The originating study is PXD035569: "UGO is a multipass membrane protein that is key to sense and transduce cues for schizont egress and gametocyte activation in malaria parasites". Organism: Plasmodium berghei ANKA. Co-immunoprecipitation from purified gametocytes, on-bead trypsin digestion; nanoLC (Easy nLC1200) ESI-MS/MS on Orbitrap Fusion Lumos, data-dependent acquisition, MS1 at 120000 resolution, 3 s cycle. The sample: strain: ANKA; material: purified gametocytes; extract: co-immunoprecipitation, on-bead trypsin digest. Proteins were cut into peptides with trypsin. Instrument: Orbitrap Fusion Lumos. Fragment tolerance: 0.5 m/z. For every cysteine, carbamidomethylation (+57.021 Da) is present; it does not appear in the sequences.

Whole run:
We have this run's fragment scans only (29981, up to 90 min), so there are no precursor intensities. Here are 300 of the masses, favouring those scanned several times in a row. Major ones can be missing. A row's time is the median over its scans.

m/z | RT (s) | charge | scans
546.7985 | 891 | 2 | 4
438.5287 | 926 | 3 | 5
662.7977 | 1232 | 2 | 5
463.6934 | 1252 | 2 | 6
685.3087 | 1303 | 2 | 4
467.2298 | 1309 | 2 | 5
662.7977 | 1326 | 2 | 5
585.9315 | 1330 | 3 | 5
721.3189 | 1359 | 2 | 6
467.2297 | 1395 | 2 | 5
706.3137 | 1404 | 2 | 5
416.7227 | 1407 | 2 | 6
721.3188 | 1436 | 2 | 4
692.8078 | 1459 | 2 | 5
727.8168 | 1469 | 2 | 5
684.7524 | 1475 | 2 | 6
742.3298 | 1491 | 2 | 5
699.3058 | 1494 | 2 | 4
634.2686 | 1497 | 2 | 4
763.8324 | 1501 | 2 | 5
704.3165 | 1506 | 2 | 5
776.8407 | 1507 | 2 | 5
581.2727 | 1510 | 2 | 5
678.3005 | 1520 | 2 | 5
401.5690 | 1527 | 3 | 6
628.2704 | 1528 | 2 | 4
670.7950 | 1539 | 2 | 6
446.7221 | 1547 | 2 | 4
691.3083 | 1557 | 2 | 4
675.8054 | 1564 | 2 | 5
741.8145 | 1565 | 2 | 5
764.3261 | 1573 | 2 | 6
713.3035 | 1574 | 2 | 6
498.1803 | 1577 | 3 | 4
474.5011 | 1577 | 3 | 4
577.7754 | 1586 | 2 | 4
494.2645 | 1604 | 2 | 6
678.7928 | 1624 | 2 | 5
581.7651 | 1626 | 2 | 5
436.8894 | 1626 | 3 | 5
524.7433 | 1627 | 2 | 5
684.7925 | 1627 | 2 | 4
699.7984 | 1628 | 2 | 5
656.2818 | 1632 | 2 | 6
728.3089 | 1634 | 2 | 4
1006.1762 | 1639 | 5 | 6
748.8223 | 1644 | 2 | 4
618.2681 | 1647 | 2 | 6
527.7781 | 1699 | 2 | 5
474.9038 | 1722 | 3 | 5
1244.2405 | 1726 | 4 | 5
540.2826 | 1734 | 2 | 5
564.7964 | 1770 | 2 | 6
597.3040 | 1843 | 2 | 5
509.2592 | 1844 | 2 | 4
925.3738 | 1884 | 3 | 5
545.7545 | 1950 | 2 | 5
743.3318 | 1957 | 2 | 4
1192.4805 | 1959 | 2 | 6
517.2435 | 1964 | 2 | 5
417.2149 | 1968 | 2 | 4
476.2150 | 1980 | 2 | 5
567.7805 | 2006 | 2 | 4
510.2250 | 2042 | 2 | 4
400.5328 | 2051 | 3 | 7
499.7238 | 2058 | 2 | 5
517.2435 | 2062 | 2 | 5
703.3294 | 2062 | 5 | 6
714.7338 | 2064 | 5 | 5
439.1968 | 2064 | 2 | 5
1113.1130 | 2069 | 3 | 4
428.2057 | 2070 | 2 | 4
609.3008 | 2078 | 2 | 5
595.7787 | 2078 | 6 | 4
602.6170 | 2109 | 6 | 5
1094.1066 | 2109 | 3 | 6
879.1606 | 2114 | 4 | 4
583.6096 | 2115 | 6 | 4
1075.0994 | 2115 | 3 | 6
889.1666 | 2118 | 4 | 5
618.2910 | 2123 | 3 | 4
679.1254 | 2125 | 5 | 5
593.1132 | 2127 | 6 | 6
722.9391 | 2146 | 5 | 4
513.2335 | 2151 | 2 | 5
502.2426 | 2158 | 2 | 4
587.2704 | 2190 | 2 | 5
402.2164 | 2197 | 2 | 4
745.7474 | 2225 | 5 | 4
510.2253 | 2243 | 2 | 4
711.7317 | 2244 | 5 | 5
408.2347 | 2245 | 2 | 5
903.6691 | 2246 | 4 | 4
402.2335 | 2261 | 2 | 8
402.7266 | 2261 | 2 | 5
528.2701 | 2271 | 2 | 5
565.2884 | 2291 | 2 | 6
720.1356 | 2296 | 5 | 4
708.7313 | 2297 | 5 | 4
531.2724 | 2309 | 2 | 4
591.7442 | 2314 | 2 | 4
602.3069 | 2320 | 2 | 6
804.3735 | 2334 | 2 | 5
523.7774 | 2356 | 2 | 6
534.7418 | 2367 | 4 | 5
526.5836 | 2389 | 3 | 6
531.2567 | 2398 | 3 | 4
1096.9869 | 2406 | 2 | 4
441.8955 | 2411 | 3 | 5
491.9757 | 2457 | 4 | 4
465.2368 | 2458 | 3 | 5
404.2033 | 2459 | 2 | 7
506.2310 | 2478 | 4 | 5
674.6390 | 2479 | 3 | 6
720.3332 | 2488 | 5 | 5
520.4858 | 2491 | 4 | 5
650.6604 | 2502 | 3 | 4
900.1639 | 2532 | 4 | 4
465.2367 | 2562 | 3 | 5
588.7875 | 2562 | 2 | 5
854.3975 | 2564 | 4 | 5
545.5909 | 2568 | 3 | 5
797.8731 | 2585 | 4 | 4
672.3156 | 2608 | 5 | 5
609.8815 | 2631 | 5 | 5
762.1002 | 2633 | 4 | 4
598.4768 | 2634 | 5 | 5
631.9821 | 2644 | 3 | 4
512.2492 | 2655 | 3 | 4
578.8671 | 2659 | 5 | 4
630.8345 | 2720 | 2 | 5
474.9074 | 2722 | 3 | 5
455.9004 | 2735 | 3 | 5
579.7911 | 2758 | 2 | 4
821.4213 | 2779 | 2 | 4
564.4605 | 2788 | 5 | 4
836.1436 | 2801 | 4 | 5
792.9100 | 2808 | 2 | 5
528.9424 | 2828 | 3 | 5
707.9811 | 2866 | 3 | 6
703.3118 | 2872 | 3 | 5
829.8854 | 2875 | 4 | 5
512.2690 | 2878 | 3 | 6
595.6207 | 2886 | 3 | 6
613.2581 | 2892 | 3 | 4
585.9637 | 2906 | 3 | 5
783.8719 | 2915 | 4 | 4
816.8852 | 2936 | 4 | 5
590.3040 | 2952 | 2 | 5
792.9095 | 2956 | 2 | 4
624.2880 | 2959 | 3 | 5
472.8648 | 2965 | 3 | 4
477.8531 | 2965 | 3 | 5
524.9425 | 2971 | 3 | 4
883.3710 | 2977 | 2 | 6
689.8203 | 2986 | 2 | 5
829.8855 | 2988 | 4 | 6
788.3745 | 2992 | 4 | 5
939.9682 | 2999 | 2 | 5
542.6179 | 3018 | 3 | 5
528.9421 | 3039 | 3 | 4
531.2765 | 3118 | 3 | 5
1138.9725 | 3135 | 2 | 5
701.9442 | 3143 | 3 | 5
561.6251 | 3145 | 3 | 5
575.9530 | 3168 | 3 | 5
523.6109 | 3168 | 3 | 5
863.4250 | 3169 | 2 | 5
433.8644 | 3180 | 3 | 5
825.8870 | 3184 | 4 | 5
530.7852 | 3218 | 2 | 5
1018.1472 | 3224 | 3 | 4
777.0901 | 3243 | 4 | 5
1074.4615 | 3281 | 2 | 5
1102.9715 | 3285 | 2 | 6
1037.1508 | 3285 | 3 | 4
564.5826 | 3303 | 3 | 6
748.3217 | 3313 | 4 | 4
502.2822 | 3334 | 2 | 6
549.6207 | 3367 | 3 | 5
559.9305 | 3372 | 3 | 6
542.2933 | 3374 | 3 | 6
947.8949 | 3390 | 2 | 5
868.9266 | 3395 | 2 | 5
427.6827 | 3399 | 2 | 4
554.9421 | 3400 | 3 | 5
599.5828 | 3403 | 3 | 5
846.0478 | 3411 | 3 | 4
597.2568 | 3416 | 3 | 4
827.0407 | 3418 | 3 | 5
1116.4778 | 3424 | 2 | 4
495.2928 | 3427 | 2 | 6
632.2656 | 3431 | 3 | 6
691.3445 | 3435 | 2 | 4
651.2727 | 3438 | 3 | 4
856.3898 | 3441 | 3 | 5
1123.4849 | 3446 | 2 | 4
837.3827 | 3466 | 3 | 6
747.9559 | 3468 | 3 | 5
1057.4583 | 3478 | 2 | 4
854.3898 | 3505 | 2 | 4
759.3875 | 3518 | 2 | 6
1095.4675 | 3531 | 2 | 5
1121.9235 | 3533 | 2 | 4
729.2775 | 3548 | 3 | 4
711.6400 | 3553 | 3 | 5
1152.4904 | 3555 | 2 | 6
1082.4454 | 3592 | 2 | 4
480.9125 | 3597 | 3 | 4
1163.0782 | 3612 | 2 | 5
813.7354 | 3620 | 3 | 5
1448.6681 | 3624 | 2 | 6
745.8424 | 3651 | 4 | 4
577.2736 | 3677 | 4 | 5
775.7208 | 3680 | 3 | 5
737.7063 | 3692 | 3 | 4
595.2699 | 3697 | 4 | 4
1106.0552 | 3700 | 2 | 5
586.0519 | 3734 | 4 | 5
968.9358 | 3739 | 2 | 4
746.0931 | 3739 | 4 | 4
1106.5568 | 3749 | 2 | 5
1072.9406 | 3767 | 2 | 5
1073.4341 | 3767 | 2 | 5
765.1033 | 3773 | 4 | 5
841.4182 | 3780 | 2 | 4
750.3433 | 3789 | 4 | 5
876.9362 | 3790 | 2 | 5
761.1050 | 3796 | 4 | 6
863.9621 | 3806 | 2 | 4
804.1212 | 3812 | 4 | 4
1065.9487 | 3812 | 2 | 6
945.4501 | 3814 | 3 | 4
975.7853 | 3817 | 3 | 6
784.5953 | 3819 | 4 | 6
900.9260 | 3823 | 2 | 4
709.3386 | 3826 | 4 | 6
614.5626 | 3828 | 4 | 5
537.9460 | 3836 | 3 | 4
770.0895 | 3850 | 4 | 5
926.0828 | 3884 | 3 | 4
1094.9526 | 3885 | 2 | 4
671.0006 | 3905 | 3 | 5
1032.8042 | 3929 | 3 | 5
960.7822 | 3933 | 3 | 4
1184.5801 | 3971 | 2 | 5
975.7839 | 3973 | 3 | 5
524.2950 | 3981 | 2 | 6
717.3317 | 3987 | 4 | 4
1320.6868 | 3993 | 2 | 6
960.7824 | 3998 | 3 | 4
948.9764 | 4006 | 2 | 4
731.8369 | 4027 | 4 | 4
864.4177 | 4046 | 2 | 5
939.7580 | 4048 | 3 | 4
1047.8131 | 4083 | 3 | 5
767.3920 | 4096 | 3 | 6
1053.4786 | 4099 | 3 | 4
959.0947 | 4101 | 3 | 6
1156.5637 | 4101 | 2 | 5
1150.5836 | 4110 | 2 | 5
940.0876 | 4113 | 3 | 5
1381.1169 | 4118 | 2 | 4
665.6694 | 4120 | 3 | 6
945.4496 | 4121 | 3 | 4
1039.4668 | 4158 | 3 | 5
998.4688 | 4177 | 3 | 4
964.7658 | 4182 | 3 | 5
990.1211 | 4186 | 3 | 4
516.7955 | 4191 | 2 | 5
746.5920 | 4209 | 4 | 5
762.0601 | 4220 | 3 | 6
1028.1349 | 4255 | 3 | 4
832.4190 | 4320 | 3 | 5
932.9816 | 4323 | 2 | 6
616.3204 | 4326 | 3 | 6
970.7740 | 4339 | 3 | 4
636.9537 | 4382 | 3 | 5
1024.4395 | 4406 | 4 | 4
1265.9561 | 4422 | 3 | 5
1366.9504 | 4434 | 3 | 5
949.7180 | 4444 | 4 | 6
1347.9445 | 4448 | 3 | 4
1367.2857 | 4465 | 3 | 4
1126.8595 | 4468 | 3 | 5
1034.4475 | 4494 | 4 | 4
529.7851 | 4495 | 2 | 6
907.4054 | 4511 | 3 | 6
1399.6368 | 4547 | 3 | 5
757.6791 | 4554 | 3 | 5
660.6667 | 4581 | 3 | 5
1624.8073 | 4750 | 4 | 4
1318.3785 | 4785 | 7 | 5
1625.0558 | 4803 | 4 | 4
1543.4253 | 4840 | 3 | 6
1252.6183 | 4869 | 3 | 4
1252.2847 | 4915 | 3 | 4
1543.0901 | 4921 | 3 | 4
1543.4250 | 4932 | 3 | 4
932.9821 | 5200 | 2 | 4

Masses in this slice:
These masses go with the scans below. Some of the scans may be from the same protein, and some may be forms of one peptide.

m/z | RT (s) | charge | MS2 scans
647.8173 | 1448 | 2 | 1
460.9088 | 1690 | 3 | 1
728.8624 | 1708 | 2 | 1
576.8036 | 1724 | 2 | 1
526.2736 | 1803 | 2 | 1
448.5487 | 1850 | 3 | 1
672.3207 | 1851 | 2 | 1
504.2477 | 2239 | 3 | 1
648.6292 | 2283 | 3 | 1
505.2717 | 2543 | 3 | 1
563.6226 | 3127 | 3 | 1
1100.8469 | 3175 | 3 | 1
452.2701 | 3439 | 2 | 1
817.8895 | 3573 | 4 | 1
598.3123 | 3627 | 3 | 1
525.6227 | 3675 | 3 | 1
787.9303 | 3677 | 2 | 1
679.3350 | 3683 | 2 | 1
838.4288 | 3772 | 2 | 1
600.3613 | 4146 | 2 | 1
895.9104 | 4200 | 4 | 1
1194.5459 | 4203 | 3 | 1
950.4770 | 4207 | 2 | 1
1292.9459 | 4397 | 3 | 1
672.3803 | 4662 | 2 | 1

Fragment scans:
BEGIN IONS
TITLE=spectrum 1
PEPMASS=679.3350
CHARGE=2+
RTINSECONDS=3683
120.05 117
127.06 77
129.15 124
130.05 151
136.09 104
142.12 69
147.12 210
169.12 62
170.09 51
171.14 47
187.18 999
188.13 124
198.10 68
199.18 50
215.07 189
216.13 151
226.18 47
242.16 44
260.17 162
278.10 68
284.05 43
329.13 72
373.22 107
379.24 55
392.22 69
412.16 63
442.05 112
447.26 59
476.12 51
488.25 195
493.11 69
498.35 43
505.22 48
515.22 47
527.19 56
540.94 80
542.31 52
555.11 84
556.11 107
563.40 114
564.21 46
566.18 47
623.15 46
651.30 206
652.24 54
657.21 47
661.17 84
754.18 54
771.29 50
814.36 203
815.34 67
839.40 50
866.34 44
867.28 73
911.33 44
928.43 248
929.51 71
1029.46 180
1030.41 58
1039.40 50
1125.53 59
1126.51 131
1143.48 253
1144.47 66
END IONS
Plausible peptides:
1. DVNTNYYDIIK	99%
From: guanylate cyclase (PBANKA_0910300, A0A509ALT1)
Interpreted peaks:
129.15: y1-H2O
130.05: y1-NH3
136.09: Y immonium
147.12: y1
187.18: a2
215.07: b2
242.16: y2-H2O
260.17: y2
329.13: b3
373.22: y3
412.16: b4-H2O
488.25: y4
515.22: y8^2
527.19: b5-NH3
563.40: y9-H2O^2
651.30: y5
652.24: y5+i
814.36: y6
815.34: y6+i
911.33: y7-NH3
928.43: y7
929.51: y7+i
1029.46: y8
1030.41: y8+i
1125.53: y9-H2O
1126.51: y9-NH3
1143.48: y9
1144.47: y9+i

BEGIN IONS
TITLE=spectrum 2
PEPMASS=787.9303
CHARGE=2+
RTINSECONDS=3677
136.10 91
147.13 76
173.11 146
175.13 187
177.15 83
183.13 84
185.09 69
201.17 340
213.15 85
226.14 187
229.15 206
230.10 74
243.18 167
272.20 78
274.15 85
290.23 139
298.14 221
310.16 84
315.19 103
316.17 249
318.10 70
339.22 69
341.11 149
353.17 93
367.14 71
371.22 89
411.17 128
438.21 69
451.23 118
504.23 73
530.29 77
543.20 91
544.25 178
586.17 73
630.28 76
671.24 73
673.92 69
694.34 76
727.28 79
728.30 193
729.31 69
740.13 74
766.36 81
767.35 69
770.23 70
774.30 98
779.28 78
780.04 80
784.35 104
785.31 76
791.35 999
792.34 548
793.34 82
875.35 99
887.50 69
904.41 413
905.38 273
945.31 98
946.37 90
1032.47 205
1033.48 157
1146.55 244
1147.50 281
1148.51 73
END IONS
Plausible peptides:
1. DLSLNKLPNEYIR	99%
From: guanylate cyclase (PBANKA_0910300, A0A509ALT1)
Interpreted peaks:
136.10: Y immonium
175.13: y1
201.17: a2
229.15: b2
298.14: b3-H2O
316.17: b3
411.17: b4-H2O
451.23: y3
543.20: b5
630.28: y10^2
671.24: b6
673.92: y11^2
694.34: y5
766.36: b7-H2O
774.30: y6-NH3
784.35: b7
791.35: y6
792.34: y6+i
887.50: y7-NH3
904.41: y7
905.38: y7+i
1032.47: y8
1033.48: y8+i
1146.55: y9

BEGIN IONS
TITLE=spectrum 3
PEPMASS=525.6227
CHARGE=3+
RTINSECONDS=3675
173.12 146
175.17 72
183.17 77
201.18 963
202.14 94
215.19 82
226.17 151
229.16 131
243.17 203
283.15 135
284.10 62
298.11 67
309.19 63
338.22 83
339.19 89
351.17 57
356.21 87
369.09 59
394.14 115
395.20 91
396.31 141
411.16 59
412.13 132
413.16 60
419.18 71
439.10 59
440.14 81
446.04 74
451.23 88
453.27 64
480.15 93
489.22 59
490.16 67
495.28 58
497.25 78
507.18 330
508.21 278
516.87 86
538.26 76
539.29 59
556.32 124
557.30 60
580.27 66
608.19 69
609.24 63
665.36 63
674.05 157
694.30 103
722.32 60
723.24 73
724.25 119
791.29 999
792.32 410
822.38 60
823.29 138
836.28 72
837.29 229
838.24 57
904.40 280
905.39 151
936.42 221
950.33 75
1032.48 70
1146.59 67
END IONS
The same neutral mass as scan 2, in a different charge state and at about the same time. Shared peaks include scan 2's y1, y3, y5, y6, y7, y8, y9 and y11^2.
Plausible peptides:
1. DLSLNKLPNEYIR	99%
From: guanylate cyclase (PBANKA_0910300, A0A509ALT1)
Interpreted peaks:
175.17: y1
201.18: a2
215.19: b4^2
226.17: y3^2
229.16: b2
298.11: b3-H2O
396.31: y6^2
411.16: b4-H2O
451.23: y3
516.87: y8^2
580.27: y4
674.05: y11^2
694.30: y5
791.29: y6
792.32: y6+i
904.40: y7
905.39: y7+i
1032.48: y8
1146.59: y9

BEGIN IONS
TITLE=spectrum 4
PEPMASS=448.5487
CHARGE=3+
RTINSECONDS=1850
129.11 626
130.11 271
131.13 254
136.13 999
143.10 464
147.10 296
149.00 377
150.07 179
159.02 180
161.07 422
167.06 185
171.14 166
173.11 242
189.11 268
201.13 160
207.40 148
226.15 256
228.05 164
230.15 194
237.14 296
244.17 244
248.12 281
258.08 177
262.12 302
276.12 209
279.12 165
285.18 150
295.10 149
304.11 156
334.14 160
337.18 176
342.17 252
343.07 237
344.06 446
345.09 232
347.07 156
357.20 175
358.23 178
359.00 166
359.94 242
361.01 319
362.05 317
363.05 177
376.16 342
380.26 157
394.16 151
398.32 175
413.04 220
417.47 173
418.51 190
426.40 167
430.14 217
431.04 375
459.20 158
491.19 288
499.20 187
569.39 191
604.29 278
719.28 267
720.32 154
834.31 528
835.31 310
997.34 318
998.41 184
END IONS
Plausible peptides:
1. STGTYDDLDKTK	99%
From: guanylate cyclase (PBANKA_0910300, A0A509ALT1)
Interpreted peaks:
129.11: y1-H2O
136.13: Y immonium
147.10: y1
161.07: a2
189.11: b2 or y3^2
228.05: b3-H2O
248.12: y2
304.11: b6-H2O^2
347.07: b4
376.16: y3
491.19: y4
499.20: y8^2
604.29: y5
719.28: y6
720.32: y6+i
834.31: y7
835.31: y7+i
997.34: y8
998.41: y8+i

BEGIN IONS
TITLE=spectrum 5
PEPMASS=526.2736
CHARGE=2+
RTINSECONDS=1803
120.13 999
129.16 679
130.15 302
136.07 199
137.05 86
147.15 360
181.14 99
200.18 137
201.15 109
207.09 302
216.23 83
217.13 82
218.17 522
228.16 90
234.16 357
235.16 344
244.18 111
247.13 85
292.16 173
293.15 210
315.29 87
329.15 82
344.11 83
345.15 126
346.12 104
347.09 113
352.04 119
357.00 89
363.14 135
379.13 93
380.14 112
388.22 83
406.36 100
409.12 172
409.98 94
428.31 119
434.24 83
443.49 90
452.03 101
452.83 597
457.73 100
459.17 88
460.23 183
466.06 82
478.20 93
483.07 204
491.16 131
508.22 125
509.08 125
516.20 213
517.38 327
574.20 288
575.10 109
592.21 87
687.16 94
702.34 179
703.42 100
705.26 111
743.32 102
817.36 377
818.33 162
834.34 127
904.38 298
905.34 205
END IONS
Plausible peptides:
1. FSDKNLEAK	99%
From: guanylate cyclase (PBANKA_0910300, A0A509ALT1)
Interpreted peaks:
147.15: y1
207.09: a2
218.17: y2
329.15: y3-H2O
347.09: y3
452.83: y8^2
460.23: y4
478.20: b4
517.38: precursor-H2O^2
574.20: y5 or b5-H2O
592.21: b5
702.34: y6
703.42: y6+i
705.26: b6
817.36: y7
818.33: y7+i
834.34: b7
904.38: y8

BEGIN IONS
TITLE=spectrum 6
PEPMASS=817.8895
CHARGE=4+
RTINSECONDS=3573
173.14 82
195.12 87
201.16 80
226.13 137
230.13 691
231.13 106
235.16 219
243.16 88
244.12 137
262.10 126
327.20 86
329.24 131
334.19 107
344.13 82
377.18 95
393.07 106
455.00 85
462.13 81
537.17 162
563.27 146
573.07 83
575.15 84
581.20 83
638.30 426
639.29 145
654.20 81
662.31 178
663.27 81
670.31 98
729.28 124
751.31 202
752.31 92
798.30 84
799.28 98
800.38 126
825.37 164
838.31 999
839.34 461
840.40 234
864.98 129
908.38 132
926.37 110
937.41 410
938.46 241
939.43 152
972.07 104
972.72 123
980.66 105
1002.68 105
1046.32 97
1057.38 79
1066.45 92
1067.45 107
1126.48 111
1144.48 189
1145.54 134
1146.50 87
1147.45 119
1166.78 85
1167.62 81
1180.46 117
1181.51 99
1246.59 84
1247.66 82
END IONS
Plausible peptides:
1. TQVPHVYTMSPTKEEMTQNEVSITCMVK	99%
Interpreted peaks:
230.13: b2
329.24: b3
377.18: y3
537.17: y4
563.27: b5
638.30: y5
639.29: y5+i
662.31: b6
663.27: b6+i
751.31: y6
752.31: y6+i
800.38: b14^2
825.37: b7
838.31: y7
839.34: y7+i
864.98: b15^2
908.38: b8-H2O
926.37: b8
937.41: y8
938.46: y8+i
972.07: b17-H2O^2
1057.38: b9
1066.45: y9
1126.48: b10-H2O
1144.48: b10
1145.54: b10+i
1166.78: b20^2
1180.46: y10
1181.51: y10+i

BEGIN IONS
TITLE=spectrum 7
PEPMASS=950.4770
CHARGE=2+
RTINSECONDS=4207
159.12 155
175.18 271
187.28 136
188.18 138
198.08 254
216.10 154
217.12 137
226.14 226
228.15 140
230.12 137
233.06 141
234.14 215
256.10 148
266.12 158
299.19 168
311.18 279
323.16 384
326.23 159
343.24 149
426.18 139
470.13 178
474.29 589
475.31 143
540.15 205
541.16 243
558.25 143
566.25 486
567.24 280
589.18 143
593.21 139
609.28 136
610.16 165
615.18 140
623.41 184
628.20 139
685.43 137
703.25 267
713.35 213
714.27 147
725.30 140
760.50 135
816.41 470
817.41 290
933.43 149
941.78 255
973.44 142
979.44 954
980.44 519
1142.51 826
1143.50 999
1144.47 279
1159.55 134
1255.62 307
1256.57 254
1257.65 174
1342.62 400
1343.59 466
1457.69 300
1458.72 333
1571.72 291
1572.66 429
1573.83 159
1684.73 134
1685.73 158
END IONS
Plausible peptides:
1. QSINDSLYYLNDSVIR	99%
From: guanylate cyclase (PBANKA_0910300, A0A509ALT1)
Interpreted peaks:
175.18: y1
188.18: a2
198.08: b2-H2O
216.10: b2
311.18: b3-H2O
426.18: b4-NH3
474.29: y4
475.31: y4+i
540.15: b5-H2O
541.16: b5-NH3
558.25: b5
589.18: y5
628.20: b6-NH3
703.25: y6
816.41: y7
817.41: y7+i
979.44: y8
980.44: y8+i
1142.51: y9
1255.62: y10
1256.57: y10+i
1342.62: y11
1457.69: y12
1458.72: y12+i
1571.72: y13
1684.73: y14
1685.73: y14+i

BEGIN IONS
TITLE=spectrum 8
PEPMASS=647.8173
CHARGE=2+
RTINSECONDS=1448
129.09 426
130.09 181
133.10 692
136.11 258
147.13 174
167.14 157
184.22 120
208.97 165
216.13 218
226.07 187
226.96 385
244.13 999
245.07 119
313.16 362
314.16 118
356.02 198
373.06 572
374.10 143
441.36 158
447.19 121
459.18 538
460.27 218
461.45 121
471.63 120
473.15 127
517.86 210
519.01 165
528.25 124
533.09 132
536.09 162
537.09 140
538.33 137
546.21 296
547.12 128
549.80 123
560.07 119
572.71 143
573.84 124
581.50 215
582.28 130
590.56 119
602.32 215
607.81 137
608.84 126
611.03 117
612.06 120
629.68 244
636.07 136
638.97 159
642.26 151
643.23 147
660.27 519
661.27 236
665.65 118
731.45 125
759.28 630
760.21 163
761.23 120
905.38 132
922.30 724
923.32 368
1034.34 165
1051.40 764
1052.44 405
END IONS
Plausible peptides:
1. DQEYVNSPSKK	99%
From: guanylate cyclase (PBANKA_0910300, A0A509ALT1)
Interpreted peaks:
129.09: y1-H2O
136.11: Y immonium
147.13: y1
226.07: b2-H2O
226.96: b2-NH3
244.13: b2
356.02: b3-NH3
373.06: b3
374.10: b3+i
459.18: y4
460.27: y4+i
528.25: y5-H2O
536.09: b4
546.21: y5
547.12: y5+i
638.97: precursor-H2O^2
642.26: y6-H2O
660.27: y6
661.27: y6+i
759.28: y7
760.21: y7+i
922.30: y8
923.32: y8+i
1051.40: y9
1052.44: y9+i

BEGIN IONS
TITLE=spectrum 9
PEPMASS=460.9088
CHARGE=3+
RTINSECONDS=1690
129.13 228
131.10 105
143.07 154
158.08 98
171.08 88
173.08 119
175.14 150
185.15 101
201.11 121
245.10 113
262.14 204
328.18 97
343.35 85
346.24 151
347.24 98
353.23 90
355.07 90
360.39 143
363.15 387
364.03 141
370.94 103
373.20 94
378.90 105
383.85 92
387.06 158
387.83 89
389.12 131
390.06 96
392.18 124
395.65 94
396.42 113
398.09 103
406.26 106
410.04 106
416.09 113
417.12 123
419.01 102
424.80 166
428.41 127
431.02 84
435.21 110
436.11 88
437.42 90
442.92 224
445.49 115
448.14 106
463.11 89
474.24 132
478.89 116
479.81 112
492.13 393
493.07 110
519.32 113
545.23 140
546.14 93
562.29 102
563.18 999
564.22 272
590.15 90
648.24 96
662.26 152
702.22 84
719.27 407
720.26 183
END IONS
Plausible peptides:
1. KKFDEAVAETSR	99%
From: L-lactate dehydrogenase (LDH, Q7SI97)
Interpreted peaks:
175.14: y1
262.14: y2
360.39: b6^2
363.15: y3
492.13: y4
493.07: y4+i
519.32: b4
545.23: y5-H2O
563.18: y5
564.22: y5+i
648.24: b5
662.26: y6
719.27: b6
720.26: b6+i

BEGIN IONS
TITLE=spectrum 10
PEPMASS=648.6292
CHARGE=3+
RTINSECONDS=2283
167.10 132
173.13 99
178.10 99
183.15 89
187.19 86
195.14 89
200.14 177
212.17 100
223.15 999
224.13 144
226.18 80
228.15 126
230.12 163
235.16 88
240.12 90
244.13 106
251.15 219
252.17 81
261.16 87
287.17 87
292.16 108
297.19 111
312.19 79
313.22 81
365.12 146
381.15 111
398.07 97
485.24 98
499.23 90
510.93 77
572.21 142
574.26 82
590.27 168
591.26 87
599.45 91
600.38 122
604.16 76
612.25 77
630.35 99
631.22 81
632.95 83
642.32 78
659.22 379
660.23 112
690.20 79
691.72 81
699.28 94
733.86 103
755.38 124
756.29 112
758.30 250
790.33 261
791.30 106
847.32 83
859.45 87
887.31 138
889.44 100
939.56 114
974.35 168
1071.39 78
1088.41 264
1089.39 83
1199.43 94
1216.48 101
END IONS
Plausible peptides:
1. SYNLSYQNSEVSSSHNK	99%
From: guanylate cyclase (PBANKA_0910300, A0A509ALT1)
Interpreted peaks:
223.15: a2
251.15: b2
261.16: y2
365.12: b3
381.15: y3-NH3
398.07: y3
485.24: y4
572.21: y5
642.32: y6-NH3
659.22: y6
660.23: y6+i
690.20: y12^2
733.86: y13^2
758.30: y7
790.33: y14^2
847.32: y15^2
887.31: y8
974.35: y9
1071.39: y10-NH3
1088.41: y10
1089.39: y10+i
1199.43: y11-NH3
1216.48: y11

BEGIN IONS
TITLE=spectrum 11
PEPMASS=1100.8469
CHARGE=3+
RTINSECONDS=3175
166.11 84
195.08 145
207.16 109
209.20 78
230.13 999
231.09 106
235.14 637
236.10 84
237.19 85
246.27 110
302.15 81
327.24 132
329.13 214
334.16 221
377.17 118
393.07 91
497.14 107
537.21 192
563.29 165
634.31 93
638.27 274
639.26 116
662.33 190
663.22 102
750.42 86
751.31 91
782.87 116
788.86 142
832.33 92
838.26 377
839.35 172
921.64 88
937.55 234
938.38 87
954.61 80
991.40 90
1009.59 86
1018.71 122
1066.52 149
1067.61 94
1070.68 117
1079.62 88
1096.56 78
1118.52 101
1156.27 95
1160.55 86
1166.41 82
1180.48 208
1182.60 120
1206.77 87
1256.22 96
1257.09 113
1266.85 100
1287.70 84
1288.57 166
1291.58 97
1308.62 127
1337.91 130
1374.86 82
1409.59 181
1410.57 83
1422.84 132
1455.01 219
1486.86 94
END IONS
Compared with scan 6, the neutral mass is about 31.99 Da heavier. Recurring here: that scan's b6, y3, y4, y5, y6, y7, y9 and y10. Shifted by that mass, divided by the ion's charge: that scan's b20^2 to 1182.60.
Plausible peptides:
1. TQVPHVYTM[Oxidation]SPTKEEM[Oxidation]TQNEVSITCMVK	95%
Interpreted peaks:
230.13: b2
246.27: y2
329.13: b3
377.17: y3
537.21: y4
563.29: b5
634.31: a6
638.27: y5
639.26: y5+i
662.33: b6
663.22: b6+i
751.31: y6
838.26: y7
839.35: y7+i
937.55: y8 or b16-H2O^2
1066.52: y9
1067.61: y9+i
1160.55: b10
1180.48: y10
1182.60: b20^2
1291.58: y11-NH3
1308.62: y11
1409.59: y12
1410.57: y12+i
1486.86: y25^2

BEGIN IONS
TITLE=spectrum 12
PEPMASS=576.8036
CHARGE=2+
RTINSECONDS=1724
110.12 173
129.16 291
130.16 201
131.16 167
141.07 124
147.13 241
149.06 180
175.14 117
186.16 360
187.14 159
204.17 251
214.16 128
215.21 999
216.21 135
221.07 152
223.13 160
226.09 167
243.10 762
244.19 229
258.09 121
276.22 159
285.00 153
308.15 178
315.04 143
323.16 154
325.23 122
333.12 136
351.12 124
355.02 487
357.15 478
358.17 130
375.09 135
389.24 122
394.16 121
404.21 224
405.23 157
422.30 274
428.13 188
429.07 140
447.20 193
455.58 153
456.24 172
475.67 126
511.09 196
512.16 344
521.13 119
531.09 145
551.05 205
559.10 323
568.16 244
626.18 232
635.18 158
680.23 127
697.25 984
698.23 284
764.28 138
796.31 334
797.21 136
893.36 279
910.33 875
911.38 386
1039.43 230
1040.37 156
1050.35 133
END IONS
Plausible peptides:
1. LENVANHVEK	99%
From: guanylate cyclase (PBANKA_0910300, A0A509ALT1)
Interpreted peaks:
147.13: y1
215.21: a2
243.10: b2
357.15: b3
358.17: b3+i
375.09: y3
428.13: a4
512.16: y4
626.18: y5
680.23: y6-NH3
697.25: y6
698.23: y6+i
796.31: y7
797.21: y7+i
893.36: y8-NH3
910.33: y8
911.38: y8+i
1039.43: y9
1040.37: y9+i

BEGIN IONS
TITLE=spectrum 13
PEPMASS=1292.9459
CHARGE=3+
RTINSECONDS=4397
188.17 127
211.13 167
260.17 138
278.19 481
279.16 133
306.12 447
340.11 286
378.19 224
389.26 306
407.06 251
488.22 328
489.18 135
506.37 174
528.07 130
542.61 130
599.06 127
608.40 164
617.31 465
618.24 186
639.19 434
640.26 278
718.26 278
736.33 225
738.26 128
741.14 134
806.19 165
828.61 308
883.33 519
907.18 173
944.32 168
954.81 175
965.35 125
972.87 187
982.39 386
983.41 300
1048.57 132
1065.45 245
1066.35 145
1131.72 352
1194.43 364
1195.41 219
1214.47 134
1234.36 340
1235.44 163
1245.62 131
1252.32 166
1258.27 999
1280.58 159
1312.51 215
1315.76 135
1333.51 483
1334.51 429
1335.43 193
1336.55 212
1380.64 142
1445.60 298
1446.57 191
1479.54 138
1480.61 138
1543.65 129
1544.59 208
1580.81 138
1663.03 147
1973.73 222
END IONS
Plausible peptides:
1. QPGSTVHGRLETTHGQTGDTTRHGHSGYGQSTQTGSR	30%
2. SSCIKMVLSGEGSDEIFGGYLYFHKAPNAEEFHR with an M+1 precursor	20%
More than one sequence is compatible with the scan.
Interpreted peaks under the best match:
718.26: y7-H2O
736.33: y7
1245.62: b12-H2O
1479.54: y28^2

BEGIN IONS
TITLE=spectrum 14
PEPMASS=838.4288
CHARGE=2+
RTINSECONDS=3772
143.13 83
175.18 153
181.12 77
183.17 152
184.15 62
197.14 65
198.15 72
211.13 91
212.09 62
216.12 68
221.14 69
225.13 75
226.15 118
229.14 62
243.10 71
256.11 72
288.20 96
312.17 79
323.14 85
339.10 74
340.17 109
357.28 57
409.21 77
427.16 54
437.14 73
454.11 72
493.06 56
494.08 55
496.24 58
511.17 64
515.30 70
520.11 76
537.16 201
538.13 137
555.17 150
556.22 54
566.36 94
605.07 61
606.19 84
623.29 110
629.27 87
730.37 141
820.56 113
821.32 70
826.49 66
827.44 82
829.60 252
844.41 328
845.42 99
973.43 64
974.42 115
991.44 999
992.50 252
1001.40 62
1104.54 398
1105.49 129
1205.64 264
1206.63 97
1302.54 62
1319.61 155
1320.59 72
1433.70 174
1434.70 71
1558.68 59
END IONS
Plausible peptides:
1. QNNNTIFNTNNILR	99%
From: guanylate cyclase (PBANKA_0910300, A0A509ALT1)
Interpreted peaks:
175.18: y1
225.13: b2-H2O
226.15: b2-NH3
243.10: b2
288.20: y2
339.10: b3-H2O
340.17: b3-NH3
454.11: b4-NH3
496.24: y8^2
515.30: y4
555.17: b5-NH3
556.22: b5-NH3+i
629.27: y5
730.37: y6
826.49: y7-H2O
827.44: y7-NH3
829.60: precursor-H2O^2
844.41: y7
845.42: y7+i
973.43: y8-H2O
974.42: y8-NH3
991.44: y8
992.50: y8+i
1104.54: y9
1105.49: y9+i
1205.64: y10
1206.63: y10+i
1302.54: y11-NH3
1319.61: y11
1320.59: y11+i
1433.70: y12
1434.70: y12+i

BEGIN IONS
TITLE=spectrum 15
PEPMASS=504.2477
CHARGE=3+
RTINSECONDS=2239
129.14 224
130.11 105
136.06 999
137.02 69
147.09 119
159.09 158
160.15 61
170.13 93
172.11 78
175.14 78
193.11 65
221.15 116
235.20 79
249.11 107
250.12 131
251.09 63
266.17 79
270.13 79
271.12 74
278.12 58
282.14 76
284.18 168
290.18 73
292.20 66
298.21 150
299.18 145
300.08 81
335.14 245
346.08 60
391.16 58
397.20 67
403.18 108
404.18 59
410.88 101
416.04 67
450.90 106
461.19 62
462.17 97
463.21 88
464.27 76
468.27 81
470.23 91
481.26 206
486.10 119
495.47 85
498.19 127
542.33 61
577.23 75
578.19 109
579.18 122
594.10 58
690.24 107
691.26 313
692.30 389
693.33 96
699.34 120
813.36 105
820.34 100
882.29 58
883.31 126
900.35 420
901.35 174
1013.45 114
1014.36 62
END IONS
Plausible peptides:
1. YGNYISNSNTLHK	99%
From: guanylate cyclase (PBANKA_0910300, A0A509ALT1)
Interpreted peaks:
129.14: y1-H2O
136.06: Y immonium
147.09: y1
193.11: a2
221.15: b2
266.17: y2-H2O
284.18: y2
335.14: b3
397.20: y3
450.90: y8^2
470.23: a4
481.26: y4-NH3 or b4-NH3
498.19: b4 or y4
699.34: y6
813.36: y7
900.35: y8
901.35: y8+i
1013.45: b9 or y9

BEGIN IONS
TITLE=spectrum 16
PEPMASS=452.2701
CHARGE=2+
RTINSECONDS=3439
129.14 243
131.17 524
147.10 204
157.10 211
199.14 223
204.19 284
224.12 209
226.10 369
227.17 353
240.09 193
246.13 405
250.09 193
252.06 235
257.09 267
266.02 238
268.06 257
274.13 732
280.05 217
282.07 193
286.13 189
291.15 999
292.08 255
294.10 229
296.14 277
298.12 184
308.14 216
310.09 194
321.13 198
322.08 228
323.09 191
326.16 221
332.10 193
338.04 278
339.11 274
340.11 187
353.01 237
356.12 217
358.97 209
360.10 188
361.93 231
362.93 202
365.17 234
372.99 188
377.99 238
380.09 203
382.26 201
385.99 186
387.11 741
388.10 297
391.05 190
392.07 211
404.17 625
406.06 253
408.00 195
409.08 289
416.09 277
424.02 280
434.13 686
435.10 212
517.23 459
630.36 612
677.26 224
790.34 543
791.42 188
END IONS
Plausible peptides:
1. ICLLISGK	99%
From: guanylate cyclase (PBANKA_0910300, A0A509ALT1)
Interpreted peaks:
147.10: y1
204.19: y2
246.13: a2
274.13: b2
291.15: y3
387.11: b3
404.17: y4
517.23: y5
630.36: y6
790.34: y7
791.42: y7+i

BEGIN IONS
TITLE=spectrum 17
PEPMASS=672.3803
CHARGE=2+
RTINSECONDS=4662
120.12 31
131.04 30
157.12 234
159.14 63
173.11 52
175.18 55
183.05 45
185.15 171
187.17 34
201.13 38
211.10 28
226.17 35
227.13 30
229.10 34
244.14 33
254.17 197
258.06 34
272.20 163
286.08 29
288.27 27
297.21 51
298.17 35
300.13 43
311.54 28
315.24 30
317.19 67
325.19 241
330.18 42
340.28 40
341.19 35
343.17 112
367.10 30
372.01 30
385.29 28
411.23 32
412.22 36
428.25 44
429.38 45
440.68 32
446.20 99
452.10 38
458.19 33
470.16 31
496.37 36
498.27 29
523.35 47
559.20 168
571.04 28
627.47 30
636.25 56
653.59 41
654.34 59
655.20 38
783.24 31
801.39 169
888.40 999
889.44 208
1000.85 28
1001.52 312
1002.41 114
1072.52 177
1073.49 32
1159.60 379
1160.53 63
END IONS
Plausible peptides:
1. ALSAISELIEAAR	99%
From: Karyopherin beta, putative (PBANKA_1238800, A0A509ANR0)
Interpreted peaks:
157.12: a2 or y1-H2O
175.18: y1
185.15: b2
229.10: y2-NH3
244.14: a3
254.17: b3-H2O
272.20: b3
300.13: y3-NH3
315.24: a4
317.19: y3
325.19: b4-H2O
343.17: b4
446.20: y4
559.20: y5
801.39: y7
888.40: y8
889.44: y8+i
1001.52: y9
1002.41: y9+i
1072.52: y10
1073.49: y10+i
1159.60: y11
1160.53: y11+i

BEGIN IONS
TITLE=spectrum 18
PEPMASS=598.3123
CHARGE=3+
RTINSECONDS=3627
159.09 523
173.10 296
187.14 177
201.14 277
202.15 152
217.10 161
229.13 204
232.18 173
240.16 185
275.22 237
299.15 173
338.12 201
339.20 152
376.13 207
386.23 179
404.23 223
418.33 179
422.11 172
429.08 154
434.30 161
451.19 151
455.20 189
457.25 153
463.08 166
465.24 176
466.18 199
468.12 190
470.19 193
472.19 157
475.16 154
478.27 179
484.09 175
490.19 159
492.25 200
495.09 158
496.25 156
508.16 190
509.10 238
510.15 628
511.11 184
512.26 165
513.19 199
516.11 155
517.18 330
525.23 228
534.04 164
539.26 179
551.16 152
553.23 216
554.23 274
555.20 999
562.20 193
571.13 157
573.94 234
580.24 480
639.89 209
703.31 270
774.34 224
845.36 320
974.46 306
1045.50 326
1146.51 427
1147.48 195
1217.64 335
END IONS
Plausible peptides:
1. LSNNFATAEAAWIEKK	99%
From: guanylate cyclase (PBANKA_0910300, A0A509ALT1)
Interpreted peaks:
159.09: W immonium
173.10: a2
201.14: b2
275.22: y2
386.23: y3-H2O
404.23: y3
429.08: b4
510.15: b10^2
517.18: y4
573.94: y10^2
703.31: y5
774.34: y6
845.36: y7
974.46: y8
1045.50: y9
1146.51: y10
1147.48: y10+i
1217.64: y11

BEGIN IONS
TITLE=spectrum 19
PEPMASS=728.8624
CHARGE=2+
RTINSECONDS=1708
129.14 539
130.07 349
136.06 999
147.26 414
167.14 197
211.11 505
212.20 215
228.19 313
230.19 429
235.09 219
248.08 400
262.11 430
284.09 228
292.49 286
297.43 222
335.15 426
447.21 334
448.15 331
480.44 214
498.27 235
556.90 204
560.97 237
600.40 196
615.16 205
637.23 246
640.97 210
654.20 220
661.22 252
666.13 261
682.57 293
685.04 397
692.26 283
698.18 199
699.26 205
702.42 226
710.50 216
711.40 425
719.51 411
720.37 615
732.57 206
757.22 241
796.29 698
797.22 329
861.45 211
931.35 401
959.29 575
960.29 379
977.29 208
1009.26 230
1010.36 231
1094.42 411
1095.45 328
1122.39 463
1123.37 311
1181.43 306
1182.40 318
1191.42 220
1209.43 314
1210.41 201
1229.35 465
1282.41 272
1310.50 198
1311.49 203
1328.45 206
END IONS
Plausible peptides:
1. ARPQASANYYSTK	99%
From: guanylate cyclase (PBANKA_0910300, A0A509ALT1)
Interpreted peaks:
129.14: y1-H2O
136.06: Y immonium
147.26: y1
211.11: b2-NH3
228.19: b2
248.08: y2
335.15: y3
498.27: y4
615.16: y11^2
661.22: y5
719.51: precursor-H2O^2
757.22: y6-H2O
796.29: b8
797.22: b8+i
959.29: b9
960.29: b9+i
1122.39: b10
1123.37: b10+i
1191.42: b11-H2O
1209.43: b11
1210.41: b11+i
1229.35: y11
1310.50: b12
1311.49: b12+i

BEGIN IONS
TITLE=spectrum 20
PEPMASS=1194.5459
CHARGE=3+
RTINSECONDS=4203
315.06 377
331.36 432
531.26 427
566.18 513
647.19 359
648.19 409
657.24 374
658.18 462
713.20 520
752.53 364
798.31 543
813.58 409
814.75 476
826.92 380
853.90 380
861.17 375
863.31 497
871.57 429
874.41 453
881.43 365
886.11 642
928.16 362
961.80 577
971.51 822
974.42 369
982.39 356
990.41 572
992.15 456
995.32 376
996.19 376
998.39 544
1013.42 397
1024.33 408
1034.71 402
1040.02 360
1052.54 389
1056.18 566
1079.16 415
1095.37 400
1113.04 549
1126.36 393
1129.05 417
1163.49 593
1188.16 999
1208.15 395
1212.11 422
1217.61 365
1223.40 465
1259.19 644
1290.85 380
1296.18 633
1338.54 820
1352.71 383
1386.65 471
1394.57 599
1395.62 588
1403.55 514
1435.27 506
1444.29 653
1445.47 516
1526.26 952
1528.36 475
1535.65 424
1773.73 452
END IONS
Plausible peptides:
1. ESINSYVLSAEKEIEDTHEEDCQNIQLCAR with an M+1 precursor	60%
From: guanylate cyclase (PBANKA_0910300, A0A509ALT1), if the peptide is right
Interpreted peaks:
531.26: b5
647.19: y5
874.41: y7
1188.16: precursor-H2O^3
1259.19: y20^2
1338.54: y22^2
1394.57: y23^2
1444.29: y24^2
1535.65: y12
1773.73: y14

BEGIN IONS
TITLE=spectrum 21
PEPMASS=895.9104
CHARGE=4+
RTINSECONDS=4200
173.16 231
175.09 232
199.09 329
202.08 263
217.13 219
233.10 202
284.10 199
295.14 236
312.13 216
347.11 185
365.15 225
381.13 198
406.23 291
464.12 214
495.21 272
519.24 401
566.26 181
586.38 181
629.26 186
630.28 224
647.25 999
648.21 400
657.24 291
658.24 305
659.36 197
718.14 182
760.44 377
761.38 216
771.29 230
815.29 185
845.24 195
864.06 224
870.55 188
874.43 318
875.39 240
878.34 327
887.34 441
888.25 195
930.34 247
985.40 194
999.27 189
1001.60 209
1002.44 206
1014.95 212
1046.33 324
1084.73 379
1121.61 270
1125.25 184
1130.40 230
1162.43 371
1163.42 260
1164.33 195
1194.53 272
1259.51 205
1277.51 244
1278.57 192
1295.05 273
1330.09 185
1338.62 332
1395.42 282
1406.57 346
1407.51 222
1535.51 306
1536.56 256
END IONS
Plausible peptides:
1. ESINSYVLSAEKEIEDTHEEDCQNIQLCAR	99%
From: guanylate cyclase (PBANKA_0910300, A0A509ALT1)
Interpreted peaks:
175.09: y1
199.09: b2-H2O
217.13: b2
312.13: b3-H2O
406.23: y3
519.24: y4
629.26: y5-H2O
630.28: y5-NH3 or y15^3
647.25: y5
648.21: y5+i
760.44: y6
761.38: y6+i
874.43: y7
887.34: y14^2
930.34: y23^3
985.40: y8-NH3
1084.73: y27^3
1121.61: y18-H2O^2
1162.43: y9
1163.42: y9+i
1194.53: y19^2
1259.51: y10-H2O or y20^2
1277.51: y10
1278.57: y10+i
1295.05: y21^2
1406.57: y11
1407.51: y11+i
1535.51: y12
1536.56: y12+i

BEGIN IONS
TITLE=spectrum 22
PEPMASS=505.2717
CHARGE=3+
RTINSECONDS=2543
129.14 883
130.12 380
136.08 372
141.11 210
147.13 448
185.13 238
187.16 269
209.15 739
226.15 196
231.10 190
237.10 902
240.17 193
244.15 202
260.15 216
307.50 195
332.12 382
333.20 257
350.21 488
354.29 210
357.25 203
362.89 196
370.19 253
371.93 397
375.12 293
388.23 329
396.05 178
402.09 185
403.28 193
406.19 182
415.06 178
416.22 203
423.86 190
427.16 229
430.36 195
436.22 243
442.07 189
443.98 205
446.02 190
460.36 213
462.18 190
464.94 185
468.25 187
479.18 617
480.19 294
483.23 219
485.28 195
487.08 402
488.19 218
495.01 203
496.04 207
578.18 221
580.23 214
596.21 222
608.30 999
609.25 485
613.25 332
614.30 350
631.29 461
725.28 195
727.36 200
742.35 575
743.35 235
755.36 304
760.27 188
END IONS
Plausible peptides:
1. HVLEEFQQDKLK	99%
From: guanylate cyclase (PBANKA_0910300, A0A509ALT1)
Interpreted peaks:
129.14: y1-H2O
147.13: y1
209.15: a2
237.10: b2
240.17: b4^2
260.15: y2
350.21: b3
388.23: y3
479.18: b4
485.28: y4-H2O
608.30: b5
609.25: b5+i
631.29: y5
755.36: b6

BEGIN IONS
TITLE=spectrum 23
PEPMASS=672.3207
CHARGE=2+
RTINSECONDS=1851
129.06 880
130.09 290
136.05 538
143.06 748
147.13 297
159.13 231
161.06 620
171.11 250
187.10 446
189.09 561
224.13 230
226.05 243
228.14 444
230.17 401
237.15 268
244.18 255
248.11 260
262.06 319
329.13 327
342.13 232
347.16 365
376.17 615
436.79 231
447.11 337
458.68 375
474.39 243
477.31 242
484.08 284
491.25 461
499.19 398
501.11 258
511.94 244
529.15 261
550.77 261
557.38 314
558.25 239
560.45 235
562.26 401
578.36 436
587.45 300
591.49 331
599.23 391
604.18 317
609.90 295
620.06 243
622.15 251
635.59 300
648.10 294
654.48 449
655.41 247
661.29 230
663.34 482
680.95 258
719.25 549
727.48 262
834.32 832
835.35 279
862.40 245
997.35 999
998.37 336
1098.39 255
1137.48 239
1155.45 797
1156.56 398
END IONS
The same neutral mass as scan 4, in a different charge state and at about the same time. Recurring here: that scan's y2, y3, y4, y5, y6, y7, y8 and y8^2.
Plausible peptides:
1. STGTYDDLDKTK	99%
From: guanylate cyclase (PBANKA_0910300, A0A509ALT1)
Interpreted peaks:
129.06: y1-H2O
136.05: Y immonium
147.13: y1
161.06: a2
171.11: b2-H2O
189.09: b2
248.11: y2
329.13: b4-H2O
347.16: b4
376.17: y3
491.25: y4
499.19: y8^2
578.36: y10^2
599.23: b11^2
604.18: y5
663.34: precursor-H2O^2
719.25: y6
834.32: y7
835.35: y7+i
997.35: y8
998.37: y8+i
1098.39: y9
1137.48: y10-H2O
1155.45: y10
1156.56: y10+i

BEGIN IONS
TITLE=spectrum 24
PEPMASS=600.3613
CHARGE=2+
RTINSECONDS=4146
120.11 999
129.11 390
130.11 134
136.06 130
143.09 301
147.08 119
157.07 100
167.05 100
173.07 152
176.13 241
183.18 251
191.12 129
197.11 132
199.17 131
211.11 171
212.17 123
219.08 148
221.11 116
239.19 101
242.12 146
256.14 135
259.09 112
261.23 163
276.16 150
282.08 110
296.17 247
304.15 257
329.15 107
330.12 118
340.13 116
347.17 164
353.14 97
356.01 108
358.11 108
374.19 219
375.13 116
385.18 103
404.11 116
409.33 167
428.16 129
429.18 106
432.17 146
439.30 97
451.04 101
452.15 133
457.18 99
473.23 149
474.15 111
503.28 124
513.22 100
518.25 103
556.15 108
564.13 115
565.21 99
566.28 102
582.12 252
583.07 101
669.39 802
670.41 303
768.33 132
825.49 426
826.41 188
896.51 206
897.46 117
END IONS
Plausible peptides:
1. GVFAGVPVVIGGK	99%
From: L-lactate dehydrogenase (PBANKA_1340400, A0A509AR16)
Interpreted peaks:
120.11: F immonium
129.11: a2
147.08: y1
157.07: b2
261.23: y3
276.16: a3
304.15: b3
347.17: a4
374.19: y4
375.13: b4
432.17: b5
473.23: y5
513.22: b6-H2O
669.39: y7
670.41: y7+i
768.33: y8
825.49: y9
896.51: y10
897.46: y10+i

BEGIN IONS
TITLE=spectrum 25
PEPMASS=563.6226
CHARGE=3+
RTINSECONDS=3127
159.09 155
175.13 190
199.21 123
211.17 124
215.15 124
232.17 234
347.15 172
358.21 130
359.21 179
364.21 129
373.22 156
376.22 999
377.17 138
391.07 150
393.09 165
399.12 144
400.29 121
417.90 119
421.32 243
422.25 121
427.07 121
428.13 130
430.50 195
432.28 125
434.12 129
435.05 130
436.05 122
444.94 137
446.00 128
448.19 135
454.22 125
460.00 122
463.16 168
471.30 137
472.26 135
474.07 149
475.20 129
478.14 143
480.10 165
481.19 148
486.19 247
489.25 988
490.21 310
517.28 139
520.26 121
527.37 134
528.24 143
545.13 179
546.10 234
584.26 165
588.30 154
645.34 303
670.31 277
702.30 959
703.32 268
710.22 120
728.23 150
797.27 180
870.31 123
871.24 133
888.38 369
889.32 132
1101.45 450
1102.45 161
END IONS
Plausible peptides:
1. IGLHYGSCVGGVIGSGR	99%
From: guanylate cyclase (PBANKA_0910300, A0A509ALT1)
Interpreted peaks:
175.13: y1
211.17: b4^2
232.17: y2
358.21: y4-H2O
376.22: y4
377.17: y4+i
421.32: b4
444.94: b8^2
489.25: y5
490.21: y5+i
584.26: b5
588.30: y6
645.34: y7
702.30: y8
888.38: b8
889.32: b8+i
1101.45: b11
1102.45: b11+i

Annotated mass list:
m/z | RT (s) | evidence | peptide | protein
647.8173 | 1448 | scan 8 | DQEYVNSPSKK | guanylate cyclase (A0A509ALT1)
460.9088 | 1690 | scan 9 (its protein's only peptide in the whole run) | KKFDEAVAETSR | LDH (rests on one peptide)
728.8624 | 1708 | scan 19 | ARPQASANYYSTK | guanylate cyclase (A0A509ALT1)
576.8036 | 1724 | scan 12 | LENVANHVEK | guanylate cyclase (A0A509ALT1)
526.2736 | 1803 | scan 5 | FSDKNLEAK | guanylate cyclase (A0A509ALT1)
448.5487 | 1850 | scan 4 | STGTYDDLDKTK | guanylate cyclase (A0A509ALT1)
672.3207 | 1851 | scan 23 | STGTYDDLDKTK | guanylate cyclase (A0A509ALT1)
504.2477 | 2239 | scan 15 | YGNYISNSNTLHK | guanylate cyclase (A0A509ALT1)
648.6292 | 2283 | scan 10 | SYNLSYQNSEVSSSHNK | guanylate cyclase (A0A509ALT1)
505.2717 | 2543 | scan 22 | HVLEEFQQDKLK | guanylate cyclase (A0A509ALT1)
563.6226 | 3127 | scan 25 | IGLHYGSCVGGVIGSGR | guanylate cyclase (A0A509ALT1)
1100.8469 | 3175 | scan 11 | TQVPHVYTM[Oxidation]SPTKEEM[Oxidation]TQNEVSITCMVK | -
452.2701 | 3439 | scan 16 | ICLLISGK | guanylate cyclase (A0A509ALT1)
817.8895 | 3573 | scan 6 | TQVPHVYTMSPTKEEMTQNEVSITCMVK | -
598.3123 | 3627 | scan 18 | LSNNFATAEAAWIEKK | guanylate cyclase (A0A509ALT1)
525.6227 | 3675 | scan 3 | DLSLNKLPNEYIR | guanylate cyclase (A0A509ALT1)
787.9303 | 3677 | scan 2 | DLSLNKLPNEYIR | guanylate cyclase (A0A509ALT1)
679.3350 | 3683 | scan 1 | DVNTNYYDIIK | guanylate cyclase (A0A509ALT1)
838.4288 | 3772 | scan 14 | QNNNTIFNTNNILR | guanylate cyclase (A0A509ALT1)
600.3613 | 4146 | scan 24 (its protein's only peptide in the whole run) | GVFAGVPVVIGGK | L-lactate dehydrogenase (A0A509AR16) (rests on one peptide)
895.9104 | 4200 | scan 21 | ESINSYVLSAEKEIEDTHEEDCQNIQLCAR | guanylate cyclase (A0A509ALT1)
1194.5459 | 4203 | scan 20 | ESINSYVLSAEKEIEDTHEEDCQNIQLCAR with an M+1 precursor (uncertain) | guanylate cyclase (A0A509ALT1), if the peptide is right
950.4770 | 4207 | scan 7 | QSINDSLYYLNDSVIR | guanylate cyclase (A0A509ALT1)
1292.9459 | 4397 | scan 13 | QPGSTVHGRLETTHGQTGDTTRHGHSGYGQSTQTGSR (only a guess) | -
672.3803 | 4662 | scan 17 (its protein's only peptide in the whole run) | ALSAISELIEAAR | Karyopherin beta, putative (A0A509ANR0) (rests on one peptide)

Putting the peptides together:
- Scans 1, 2, 3, 4, 5, 7, 8, 10, 12, 14, 15, 16, 18, 19, 21, 22, 23 and 25: 16 peptides of guanylate cyclase (PBANKA_0910300, A0A509ALT1). These scans cover residues 39-54, 1173-1185, 1316-1332, 1350-1361, 1623-1632, 1728-1735, 2311-2323, 3061-3084, 3144-3159, 3161-3171, 3174-3187, 3192-3221, 3343-3351, 3582-3593 and 3703-3719 of its 3859 residues. Scan 20 may belong here too.